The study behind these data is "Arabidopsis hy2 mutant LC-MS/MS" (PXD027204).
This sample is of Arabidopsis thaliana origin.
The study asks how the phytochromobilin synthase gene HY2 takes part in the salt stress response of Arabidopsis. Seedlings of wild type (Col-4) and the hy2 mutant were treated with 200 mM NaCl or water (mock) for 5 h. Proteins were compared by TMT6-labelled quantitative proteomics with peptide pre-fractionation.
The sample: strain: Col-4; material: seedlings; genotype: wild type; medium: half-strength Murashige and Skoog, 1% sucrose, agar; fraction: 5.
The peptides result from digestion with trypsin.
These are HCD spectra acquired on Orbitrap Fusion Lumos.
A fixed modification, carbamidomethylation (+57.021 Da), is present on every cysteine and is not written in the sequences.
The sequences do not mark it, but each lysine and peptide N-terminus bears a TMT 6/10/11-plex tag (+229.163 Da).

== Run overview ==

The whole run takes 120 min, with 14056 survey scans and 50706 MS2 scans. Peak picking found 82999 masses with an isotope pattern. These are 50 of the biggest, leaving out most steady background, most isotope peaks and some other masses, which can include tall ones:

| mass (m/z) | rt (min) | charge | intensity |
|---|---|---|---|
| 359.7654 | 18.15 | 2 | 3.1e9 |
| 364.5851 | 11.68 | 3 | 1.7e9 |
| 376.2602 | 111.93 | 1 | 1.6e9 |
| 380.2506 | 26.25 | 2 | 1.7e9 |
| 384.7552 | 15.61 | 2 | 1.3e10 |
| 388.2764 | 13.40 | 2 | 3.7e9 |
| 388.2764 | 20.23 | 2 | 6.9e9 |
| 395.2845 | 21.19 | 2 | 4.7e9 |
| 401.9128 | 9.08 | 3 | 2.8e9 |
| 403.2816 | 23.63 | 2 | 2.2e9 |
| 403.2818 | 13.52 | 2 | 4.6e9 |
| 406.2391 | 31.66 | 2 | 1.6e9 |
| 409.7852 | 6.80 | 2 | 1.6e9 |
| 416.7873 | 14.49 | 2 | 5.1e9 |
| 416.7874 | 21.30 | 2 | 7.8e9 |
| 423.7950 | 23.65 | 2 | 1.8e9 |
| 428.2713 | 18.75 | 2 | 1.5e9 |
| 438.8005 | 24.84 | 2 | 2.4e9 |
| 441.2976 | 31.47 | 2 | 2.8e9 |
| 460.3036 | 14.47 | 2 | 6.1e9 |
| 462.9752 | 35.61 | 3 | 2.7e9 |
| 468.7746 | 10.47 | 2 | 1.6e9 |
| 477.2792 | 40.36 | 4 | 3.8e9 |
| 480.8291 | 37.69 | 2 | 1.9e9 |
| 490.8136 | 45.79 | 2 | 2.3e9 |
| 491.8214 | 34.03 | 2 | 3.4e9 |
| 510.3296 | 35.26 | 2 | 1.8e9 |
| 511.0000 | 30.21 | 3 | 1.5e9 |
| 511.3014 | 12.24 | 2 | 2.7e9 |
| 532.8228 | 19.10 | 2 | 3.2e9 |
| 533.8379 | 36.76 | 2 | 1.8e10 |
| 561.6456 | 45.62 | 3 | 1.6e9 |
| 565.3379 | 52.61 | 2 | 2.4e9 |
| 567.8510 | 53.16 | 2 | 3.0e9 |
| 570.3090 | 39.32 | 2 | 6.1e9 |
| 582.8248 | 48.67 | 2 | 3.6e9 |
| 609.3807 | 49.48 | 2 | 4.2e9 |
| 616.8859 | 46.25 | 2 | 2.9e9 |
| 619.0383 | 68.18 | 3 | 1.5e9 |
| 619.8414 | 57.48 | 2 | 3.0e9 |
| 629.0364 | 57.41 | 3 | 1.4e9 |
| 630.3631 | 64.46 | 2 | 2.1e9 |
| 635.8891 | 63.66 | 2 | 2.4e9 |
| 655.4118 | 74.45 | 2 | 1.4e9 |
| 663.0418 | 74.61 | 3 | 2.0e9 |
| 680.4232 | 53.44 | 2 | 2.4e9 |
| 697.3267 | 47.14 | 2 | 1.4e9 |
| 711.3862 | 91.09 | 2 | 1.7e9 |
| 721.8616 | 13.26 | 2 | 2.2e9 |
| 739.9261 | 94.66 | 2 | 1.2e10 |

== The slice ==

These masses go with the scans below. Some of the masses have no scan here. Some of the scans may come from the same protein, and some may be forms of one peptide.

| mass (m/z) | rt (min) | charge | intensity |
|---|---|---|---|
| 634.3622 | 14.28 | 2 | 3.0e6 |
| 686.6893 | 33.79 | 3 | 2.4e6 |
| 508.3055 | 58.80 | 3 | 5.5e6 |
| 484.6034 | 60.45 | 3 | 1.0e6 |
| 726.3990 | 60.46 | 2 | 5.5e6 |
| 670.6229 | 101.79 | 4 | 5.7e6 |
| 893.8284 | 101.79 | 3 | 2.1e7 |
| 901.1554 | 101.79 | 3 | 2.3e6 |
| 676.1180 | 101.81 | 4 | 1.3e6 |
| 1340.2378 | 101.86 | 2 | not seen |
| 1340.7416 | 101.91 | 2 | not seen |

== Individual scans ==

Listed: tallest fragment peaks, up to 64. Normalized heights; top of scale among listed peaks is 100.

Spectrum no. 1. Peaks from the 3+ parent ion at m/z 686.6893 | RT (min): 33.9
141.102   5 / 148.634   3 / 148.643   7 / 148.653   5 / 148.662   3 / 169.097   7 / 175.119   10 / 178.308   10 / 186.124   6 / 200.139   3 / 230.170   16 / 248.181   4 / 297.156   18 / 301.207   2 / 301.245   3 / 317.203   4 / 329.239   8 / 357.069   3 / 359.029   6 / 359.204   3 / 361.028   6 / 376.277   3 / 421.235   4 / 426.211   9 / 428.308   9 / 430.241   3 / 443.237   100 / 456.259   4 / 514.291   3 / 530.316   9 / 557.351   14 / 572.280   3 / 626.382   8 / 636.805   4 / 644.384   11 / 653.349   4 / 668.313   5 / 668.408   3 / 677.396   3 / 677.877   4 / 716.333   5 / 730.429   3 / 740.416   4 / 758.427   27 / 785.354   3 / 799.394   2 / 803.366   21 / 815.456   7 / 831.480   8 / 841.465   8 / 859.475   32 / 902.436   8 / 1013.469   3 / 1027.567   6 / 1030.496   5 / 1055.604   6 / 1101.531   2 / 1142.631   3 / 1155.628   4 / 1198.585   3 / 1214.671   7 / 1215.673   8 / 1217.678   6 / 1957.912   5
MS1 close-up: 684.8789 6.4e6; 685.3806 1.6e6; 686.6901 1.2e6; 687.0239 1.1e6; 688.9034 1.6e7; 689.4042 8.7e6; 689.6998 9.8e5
Leading candidate: VVESNTPAQVSGTDPGNR with an M+1 precursor, probability 0.99
Peak annotations: [(141.102, "internal PA-CO"), (169.097, "internal PA"), (175.119, "y1"), (230.170, "intact tag"), (297.156, "internal PAQ"), (301.245, "a1"), (329.239, "b1"), (426.211, "y4-NH3"), (428.308, "b2"), (443.237, "y4"), (557.351, "b3"), (644.384, "b4"), (716.333, "y7"), (730.429, "a5"), (740.416, "b5-H2O"), (758.427, "b5"), (785.354, "y8-H2O"), (803.366, "y8"), (831.480, "a6"), (841.465, "b6-H2O"), (859.475, "b6"), (902.436, "y9"), (1013.469, "y10-NH3"), (1027.567, "b8"), (1030.496, "y10"), (1101.531, "y11"), (1155.628, "b9"), (1198.585, "y12")]

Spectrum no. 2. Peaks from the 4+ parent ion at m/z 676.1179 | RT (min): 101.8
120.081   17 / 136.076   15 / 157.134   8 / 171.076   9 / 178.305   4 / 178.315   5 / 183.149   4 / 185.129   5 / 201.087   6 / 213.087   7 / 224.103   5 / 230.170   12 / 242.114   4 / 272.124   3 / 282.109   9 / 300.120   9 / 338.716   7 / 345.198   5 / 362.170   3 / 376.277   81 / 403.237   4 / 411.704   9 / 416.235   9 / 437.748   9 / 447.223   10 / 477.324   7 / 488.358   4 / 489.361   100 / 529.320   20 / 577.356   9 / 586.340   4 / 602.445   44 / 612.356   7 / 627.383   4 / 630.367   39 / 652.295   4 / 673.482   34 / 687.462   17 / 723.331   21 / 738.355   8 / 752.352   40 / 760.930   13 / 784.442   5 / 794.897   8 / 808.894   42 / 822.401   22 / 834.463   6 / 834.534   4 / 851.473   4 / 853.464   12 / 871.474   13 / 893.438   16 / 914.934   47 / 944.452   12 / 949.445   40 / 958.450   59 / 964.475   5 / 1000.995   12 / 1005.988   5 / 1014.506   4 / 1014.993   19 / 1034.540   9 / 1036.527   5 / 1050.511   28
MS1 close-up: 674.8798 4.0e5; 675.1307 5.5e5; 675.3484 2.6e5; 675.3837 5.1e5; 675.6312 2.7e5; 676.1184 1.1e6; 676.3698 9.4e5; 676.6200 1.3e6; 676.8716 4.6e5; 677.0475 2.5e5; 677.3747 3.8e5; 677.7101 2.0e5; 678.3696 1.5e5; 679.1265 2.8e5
Leading candidate: DAITPGSYFGNEIPDSIAIIK and a sodium ion in place of a proton (+21.982 Da), position not fixed by the fragments, probability 0.90
Peak annotations: [(120.081, "imm(F)"), (136.076, "imm(Y)"), (157.134, "internal AI-CO"), (185.129, "internal AI"), (213.087, "internal PD"), (224.103, "internal PGS-H2O"), (230.170, "intact tag"), (242.114, "internal PGS"), (282.109, "internal PDS-H2O"), (300.120, "internal PDS"), (345.198, "b1"), (362.170, "internal E[+21.9819]IP"), (376.277, "y1"), (416.235, "b2"), (489.361, "y2"), (529.320, "b3"), (602.445, "y3"), (612.356, "b4-H2O"), (630.367, "b4"), (673.482, "y4"), (760.930, "y12²⁺"), (784.442, "b6"), (834.463, "y13²⁺"), (853.464, "b7-H2O"), (871.474, "b7"), (1034.540, "b8")]

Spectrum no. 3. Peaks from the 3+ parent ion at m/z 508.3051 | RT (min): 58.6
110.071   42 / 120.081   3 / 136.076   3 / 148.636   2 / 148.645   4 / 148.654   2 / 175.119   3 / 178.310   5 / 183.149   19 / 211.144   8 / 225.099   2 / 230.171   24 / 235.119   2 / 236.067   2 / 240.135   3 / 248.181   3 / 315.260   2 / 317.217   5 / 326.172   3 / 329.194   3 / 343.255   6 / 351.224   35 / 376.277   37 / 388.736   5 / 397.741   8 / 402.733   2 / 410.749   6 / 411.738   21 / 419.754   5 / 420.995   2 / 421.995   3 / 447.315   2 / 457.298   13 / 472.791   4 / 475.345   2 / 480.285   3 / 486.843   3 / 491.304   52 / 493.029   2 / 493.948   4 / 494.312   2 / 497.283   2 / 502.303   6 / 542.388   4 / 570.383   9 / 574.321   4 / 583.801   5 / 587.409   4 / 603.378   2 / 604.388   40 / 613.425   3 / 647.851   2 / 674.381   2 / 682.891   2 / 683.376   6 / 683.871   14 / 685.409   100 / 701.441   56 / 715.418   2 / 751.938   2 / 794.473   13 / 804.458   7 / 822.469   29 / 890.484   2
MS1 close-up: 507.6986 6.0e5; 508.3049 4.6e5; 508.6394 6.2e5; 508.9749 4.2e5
Leading candidate: LNIDHPLDK, probability 0.99
Peak annotations: [(110.071, "imm(H)"), (183.149, "internal PL-CO"), (211.144, "internal PL"), (230.171, "intact tag"), (235.119, "internal HP"), (315.260, "a1"), (326.172, "internal PLD"), (343.255, "b1"), (351.224, "y4²⁺"), (376.277, "y1"), (402.733, "b5-H2O²⁺"), (410.749, "y5-H2O²⁺"), (411.738, "b5²⁺"), (419.754, "y5²⁺"), (457.298, "b2"), (491.304, "y2"), (502.303, "precursor-H2O³⁺"), (542.388, "a3"), (570.383, "b3"), (574.321, "b8²⁺"), (604.388, "y3"), (685.409, "b4"), (701.441, "y4"), (794.473, "a5"), (804.458, "b5-H2O"), (822.469, "b5")]

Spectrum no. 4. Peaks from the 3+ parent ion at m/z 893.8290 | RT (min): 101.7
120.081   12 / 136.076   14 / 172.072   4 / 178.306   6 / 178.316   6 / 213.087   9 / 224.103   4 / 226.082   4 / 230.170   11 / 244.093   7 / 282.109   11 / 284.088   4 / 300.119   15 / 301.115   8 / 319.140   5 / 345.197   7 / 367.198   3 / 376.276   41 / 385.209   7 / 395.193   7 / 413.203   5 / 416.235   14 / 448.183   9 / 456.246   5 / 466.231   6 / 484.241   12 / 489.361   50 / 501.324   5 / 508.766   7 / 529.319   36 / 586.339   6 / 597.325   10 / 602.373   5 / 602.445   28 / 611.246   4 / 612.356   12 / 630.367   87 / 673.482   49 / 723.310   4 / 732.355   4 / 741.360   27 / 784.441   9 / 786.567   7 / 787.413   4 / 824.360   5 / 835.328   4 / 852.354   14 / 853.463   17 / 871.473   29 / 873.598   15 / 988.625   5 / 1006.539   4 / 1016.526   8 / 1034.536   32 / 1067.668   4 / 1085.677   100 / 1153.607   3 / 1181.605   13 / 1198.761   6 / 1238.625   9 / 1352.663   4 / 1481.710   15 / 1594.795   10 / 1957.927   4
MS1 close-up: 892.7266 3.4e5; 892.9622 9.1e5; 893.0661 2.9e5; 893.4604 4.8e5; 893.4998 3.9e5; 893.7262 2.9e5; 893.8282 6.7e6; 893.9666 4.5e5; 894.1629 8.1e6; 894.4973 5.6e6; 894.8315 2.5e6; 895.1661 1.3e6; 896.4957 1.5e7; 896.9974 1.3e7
Relative to scan 2, this peptide measures about 21.98 Da lighter. The peaks in common include that scan's b4, b6, b7, b8, y1, y2, y3 and y4.
Leading candidate: DAITPGSYFGNEIPDSIAIIK, probability 0.99
Peak annotations: [(120.081, "imm(F)"), (136.076, "imm(Y)"), (172.072, "internal GN"), (213.087, "internal PD"), (226.082, "internal NE-H2O"), (230.170, "intact tag"), (244.093, "internal NE"), (282.109, "internal PDS-H2O"), (300.119, "internal PDS"), (301.115, "internal GNE"), (319.140, "internal FGN"), (345.197, "b1"), (376.276, "y1"), (413.203, "internal IPDS"), (416.235, "b2"), (448.183, "internal FGNE"), (484.241, "internal PDSIA"), (489.361, "y2"), (501.324, "a3"), (529.319, "b3"), (597.325, "internal PDSIAI"), (602.373, "a4"), (602.445, "y3"), (612.356, "b4-H2O"), (630.367, "b4"), (673.482, "y4"), (784.441, "b6"), (786.567, "y5"), (853.463, "b7-H2O"), (871.473, "b7"), (873.598, "y6"), (988.625, "y7"), (1006.539, "a8"), (1016.526, "b8-H2O"), (1034.536, "b8"), (1067.668, "y8-H2O"), (1085.677, "y8"), (1153.607, "a9"), (1181.605, "b9"), (1198.761, "y9"), (1238.625, "b10"), (1352.663, "b11"), (1481.710, "b12"), (1594.795, "b13")]

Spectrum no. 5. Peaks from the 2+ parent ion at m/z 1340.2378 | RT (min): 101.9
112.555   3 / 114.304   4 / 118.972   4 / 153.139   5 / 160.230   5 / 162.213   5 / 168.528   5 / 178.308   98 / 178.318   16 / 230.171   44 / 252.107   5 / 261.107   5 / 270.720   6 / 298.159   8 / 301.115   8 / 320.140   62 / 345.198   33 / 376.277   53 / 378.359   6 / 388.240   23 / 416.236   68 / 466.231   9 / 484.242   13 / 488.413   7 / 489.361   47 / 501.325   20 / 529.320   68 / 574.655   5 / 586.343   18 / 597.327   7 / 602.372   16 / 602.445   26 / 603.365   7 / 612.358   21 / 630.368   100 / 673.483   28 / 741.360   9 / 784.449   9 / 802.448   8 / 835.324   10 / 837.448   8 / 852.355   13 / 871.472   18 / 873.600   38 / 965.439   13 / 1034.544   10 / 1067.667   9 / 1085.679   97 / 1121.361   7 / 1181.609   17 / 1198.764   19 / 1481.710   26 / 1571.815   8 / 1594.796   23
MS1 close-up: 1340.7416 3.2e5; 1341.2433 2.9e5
The same neutral mass as scan 4, in a different charge state and at about the same time. The peaks in common include scan 4's b13, y1, y2, y3, y4, y6, y8 and y9.
Leading candidate: DAITPGSYFGNEIPDSIAIIK, probability 0.99
Peak annotations: [(230.171, "intact tag"), (301.115, "internal GNE"), (345.198, "b1"), (376.277, "y1"), (388.240, "a2"), (416.236, "b2"), (484.242, "internal PDSIA"), (489.361, "y2"), (501.325, "a3"), (529.320, "b3"), (597.327, "internal PDSIAI"), (602.372, "a4"), (602.445, "y3"), (612.358, "b4-H2O"), (630.368, "b4"), (673.483, "y4"), (784.449, "b6"), (871.472, "b7"), (873.600, "y6"), (1034.544, "b8"), (1067.667, "y8-H2O"), (1085.679, "y8"), (1181.609, "b9"), (1198.764, "y9"), (1481.710, "b12"), (1594.796, "b13")]

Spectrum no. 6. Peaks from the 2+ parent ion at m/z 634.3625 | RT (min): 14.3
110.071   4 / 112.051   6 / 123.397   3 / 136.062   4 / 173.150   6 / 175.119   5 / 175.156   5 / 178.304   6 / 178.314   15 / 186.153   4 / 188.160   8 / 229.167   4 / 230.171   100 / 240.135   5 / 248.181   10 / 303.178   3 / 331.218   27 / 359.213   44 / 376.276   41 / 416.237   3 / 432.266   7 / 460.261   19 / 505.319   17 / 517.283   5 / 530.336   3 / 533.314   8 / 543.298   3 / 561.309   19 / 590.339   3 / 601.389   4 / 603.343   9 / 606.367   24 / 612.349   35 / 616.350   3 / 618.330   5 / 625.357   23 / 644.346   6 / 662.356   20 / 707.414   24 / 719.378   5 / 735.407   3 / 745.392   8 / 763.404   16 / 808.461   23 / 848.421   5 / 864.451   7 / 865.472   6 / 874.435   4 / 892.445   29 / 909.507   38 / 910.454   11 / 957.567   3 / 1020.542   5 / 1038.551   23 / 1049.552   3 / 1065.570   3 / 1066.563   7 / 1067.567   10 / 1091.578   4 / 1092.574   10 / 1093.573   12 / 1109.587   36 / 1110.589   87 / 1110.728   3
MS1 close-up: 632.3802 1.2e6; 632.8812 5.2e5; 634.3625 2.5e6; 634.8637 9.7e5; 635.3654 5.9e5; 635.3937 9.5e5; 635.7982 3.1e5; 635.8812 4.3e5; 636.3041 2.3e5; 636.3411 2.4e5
Leading candidate: ETTTTEK, probability 0.99
Peak annotations: [(230.171, "intact tag"), (331.218, "a1"), (359.213, "b1"), (376.276, "y1"), (432.266, "a2"), (460.261, "b2"), (505.319, "y2"), (533.314, "a3"), (543.298, "b3-H2O"), (561.309, "b3"), (606.367, "y3"), (625.357, "precursor-H2O²⁺"), (644.346, "b4-H2O"), (662.356, "b4"), (707.414, "y4"), (735.407, "a5"), (745.392, "b5-H2O"), (763.404, "b5"), (808.461, "y5"), (864.451, "a6"), (874.435, "b6-H2O"), (892.445, "b6"), (909.507, "y6")]

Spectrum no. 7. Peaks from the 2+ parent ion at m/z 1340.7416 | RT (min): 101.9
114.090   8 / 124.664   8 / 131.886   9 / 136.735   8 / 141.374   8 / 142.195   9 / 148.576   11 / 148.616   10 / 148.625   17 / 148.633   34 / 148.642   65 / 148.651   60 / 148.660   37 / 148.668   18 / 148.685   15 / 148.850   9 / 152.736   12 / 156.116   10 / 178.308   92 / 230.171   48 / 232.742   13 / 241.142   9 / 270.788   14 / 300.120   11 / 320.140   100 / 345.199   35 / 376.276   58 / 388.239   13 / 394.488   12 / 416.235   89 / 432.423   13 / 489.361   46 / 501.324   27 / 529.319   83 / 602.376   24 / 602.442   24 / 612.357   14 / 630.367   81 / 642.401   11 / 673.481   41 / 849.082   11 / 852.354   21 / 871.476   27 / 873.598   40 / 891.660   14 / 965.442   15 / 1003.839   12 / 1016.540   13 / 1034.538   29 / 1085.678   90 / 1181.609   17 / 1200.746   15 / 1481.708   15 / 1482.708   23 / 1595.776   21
Leading candidate: DAITPGSYFGNEIPDSIAIIK with an M+1 precursor, probability 0.98
Peak annotations: [(230.171, "intact tag"), (300.120, "internal PDS"), (345.199, "b1"), (376.276, "y1"), (388.239, "a2"), (416.235, "b2"), (489.361, "y2"), (501.324, "a3"), (529.319, "b3"), (602.376, "a4"), (602.442, "y3"), (612.357, "b4-H2O"), (630.367, "b4"), (673.481, "y4"), (871.476, "b7"), (873.598, "y6"), (1034.538, "b8"), (1085.678, "y8"), (1181.609, "b9"), (1481.708, "b12"), (1482.708, "b12 isotope")]

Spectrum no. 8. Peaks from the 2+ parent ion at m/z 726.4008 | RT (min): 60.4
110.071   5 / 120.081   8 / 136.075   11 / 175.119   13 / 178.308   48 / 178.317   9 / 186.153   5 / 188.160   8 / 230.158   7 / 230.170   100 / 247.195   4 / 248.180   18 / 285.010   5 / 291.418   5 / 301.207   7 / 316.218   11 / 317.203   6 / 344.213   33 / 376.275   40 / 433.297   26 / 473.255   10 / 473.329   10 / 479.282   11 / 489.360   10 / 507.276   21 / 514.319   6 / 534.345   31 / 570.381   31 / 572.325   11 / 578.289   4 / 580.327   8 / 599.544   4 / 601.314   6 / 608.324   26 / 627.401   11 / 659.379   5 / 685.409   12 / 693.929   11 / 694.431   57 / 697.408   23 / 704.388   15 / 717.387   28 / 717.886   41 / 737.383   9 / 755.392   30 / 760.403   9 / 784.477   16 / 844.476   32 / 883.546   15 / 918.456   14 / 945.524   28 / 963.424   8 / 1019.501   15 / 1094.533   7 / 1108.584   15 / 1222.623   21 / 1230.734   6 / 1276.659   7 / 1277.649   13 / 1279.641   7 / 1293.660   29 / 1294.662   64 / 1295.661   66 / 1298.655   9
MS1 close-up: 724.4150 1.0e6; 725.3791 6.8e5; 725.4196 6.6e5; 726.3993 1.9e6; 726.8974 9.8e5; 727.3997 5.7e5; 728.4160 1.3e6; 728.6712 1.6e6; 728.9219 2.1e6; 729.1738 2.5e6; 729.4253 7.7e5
Leading candidate: NYTFYTGK, probability 0.99
Peak annotations: [(120.081, "imm(F)"), (136.075, "imm(Y)"), (230.170, "intact tag"), (316.218, "a1"), (344.213, "b1"), (376.275, "y1"), (433.297, "y2"), (479.282, "a2"), (507.276, "b2"), (534.345, "y3"), (580.327, "a3"), (608.324, "b3"), (697.408, "y4"), (717.886, "precursor-NH3²⁺"), (737.383, "b4-H2O"), (755.392, "b4"), (844.476, "y5"), (918.456, "b5"), (945.524, "y6"), (1019.501, "b6"), (1108.584, "y7")]

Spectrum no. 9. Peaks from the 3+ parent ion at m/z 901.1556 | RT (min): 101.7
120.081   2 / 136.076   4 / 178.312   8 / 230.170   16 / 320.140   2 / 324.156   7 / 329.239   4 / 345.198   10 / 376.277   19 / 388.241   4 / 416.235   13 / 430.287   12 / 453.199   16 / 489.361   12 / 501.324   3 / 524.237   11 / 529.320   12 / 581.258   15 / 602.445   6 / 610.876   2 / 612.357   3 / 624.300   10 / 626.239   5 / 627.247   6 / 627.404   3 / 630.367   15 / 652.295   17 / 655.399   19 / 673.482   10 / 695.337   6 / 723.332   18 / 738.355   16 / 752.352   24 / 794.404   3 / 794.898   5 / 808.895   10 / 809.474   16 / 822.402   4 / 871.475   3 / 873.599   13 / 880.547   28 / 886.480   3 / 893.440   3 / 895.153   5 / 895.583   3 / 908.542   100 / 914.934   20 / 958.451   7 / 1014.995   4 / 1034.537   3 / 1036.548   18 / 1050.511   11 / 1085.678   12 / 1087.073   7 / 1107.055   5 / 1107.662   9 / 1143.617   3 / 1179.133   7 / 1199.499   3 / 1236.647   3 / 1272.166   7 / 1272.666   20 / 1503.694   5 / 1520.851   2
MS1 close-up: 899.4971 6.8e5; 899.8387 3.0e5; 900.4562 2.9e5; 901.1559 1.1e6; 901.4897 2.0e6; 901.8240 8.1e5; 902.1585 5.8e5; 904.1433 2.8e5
Same neutral mass as scan 2, at another charge and at about the same time. Recurring here: scan 2's b3, b4, b7, b8, y1, y2, y3 and y4.
Leading candidate: DAITPGSYFGNEIPDSIAIIK with a sodium ion in place of a proton (+21.982 Da); the site is not settled, probability 0.90
Peak annotations: [(120.081, "imm(F)"), (136.076, "imm(Y)"), (230.170, "intact tag"), (345.198, "b1"), (376.277, "y1"), (388.241, "a2"), (416.235, "b2"), (489.361, "y2"), (501.324, "a3"), (529.320, "b3"), (602.445, "y3"), (612.357, "b4-H2O"), (630.367, "b4"), (673.482, "y4"), (871.475, "b7"), (873.599, "y6"), (895.153, "precursor-H2O³⁺"), (1034.537, "b8"), (1036.548, "y17²⁺"), (1085.678, "y8"), (1087.073, "y18²⁺"), (1143.617, "y19²⁺"), (1179.133, "y20²⁺"), (1503.694, "b12"), (1520.851, "y12")]

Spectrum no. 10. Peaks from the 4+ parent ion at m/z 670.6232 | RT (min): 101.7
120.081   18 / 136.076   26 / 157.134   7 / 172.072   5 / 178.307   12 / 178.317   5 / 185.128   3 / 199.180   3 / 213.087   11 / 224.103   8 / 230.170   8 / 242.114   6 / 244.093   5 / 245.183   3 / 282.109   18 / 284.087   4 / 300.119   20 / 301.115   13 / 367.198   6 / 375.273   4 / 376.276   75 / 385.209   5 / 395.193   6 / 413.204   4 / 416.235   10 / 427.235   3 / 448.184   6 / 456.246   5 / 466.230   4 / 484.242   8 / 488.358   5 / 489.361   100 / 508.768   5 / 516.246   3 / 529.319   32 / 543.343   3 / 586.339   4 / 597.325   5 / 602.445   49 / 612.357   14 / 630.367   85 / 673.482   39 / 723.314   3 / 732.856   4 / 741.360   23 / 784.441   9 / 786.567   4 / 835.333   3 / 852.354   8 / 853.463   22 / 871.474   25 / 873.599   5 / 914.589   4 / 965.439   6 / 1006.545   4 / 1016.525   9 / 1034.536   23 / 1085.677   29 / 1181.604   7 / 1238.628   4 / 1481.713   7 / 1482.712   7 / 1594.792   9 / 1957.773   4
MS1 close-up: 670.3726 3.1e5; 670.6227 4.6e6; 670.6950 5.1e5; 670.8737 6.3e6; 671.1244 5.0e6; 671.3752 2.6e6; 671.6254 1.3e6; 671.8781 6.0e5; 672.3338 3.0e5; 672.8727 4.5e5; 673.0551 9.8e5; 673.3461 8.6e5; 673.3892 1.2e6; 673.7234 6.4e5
Same neutral mass as scan 4, at another charge and at about the same time. The peaks in common include scan 4's b13, y1, y2, y3, y4, y5, y6 and y8.
Leading candidate: DAITPGSYFGNEIPDSIAIIK, probability 0.99
Peak annotations: [(120.081, "imm(F)"), (136.076, "imm(Y)"), (157.134, "internal AI-CO"), (172.072, "internal GN"), (185.128, "internal AI"), (213.087, "internal PD"), (224.103, "internal PGS-H2O"), (230.170, "intact tag"), (242.114, "internal PGS"), (244.093, "internal NE"), (245.183, "y2²⁺"), (282.109, "internal PDS-H2O"), (300.119, "internal PDS"), (301.115, "internal GNE"), (376.276, "y1"), (413.204, "internal IPDS"), (416.235, "b2"), (448.184, "internal FGNE"), (484.242, "internal PDSIA"), (489.361, "y2"), (529.319, "b3"), (543.343, "y8²⁺"), (597.325, "internal PDSIAI"), (602.445, "y3"), (612.357, "b4-H2O"), (630.367, "b4"), (673.482, "y4"), (784.441, "b6"), (786.567, "y5"), (853.463, "b7-H2O"), (871.474, "b7"), (873.599, "y6"), (1006.545, "a8"), (1016.525, "b8-H2O"), (1034.536, "b8"), (1085.677, "y8"), (1181.604, "b9"), (1238.628, "b10"), (1481.713, "b12"), (1482.712, "b12 isotope"), (1594.792, "b13")]

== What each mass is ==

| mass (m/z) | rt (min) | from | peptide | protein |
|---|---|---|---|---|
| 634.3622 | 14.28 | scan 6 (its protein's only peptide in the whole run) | ETTTTEK | AT3g59080/F17J16_130 (Q9LYS8) (rests on one peptide) |
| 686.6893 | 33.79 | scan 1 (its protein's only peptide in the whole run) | VVESNTPAQVSGTDPGNR with an M+1 precursor | hypothetical protein (A0A7G2EEI5) (rests on one peptide) |
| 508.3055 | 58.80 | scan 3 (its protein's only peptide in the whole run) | LNIDHPLDK | SURF1 (rests on one peptide) |
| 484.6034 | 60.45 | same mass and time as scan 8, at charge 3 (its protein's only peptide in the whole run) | NYTFYTGK | hypothetical protein (A0A7G2EEI5) (rests on one peptide) |
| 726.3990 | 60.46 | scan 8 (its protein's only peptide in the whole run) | NYTFYTGK | hypothetical protein (A0A7G2EEI5) (rests on one peptide) |
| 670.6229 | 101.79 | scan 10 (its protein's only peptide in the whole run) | DAITPGSYFGNEIPDSIAIIK | GGP1 (rests on one peptide) |
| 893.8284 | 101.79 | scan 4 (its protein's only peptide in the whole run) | DAITPGSYFGNEIPDSIAIIK | GGP1 (rests on one peptide) |
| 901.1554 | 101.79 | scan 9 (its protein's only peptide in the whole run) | DAITPGSYFGNEIPDSIAIIK + a sodium ion in place of a proton (+21.982 Da) (site open) | GGP1 (rests on one peptide) |
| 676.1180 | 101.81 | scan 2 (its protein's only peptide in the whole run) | DAITPGSYFGNEIPDSIAIIK with a sodium ion in place of a proton (+21.982 Da) (unlocalised) | GGP1 (rests on one peptide) |
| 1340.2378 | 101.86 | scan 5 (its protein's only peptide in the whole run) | DAITPGSYFGNEIPDSIAIIK | GGP1 (rests on one peptide) |
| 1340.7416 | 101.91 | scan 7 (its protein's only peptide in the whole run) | DAITPGSYFGNEIPDSIAIIK with an M+1 precursor | GGP1 (rests on one peptide) |

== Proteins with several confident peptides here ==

- Scans 1 and 8: 2 peptides of hypothetical protein (AT9943_LOCUS8774, A0A7G2EEI5). These scans cover residues 5-22 and 97-104 of its 404 residues.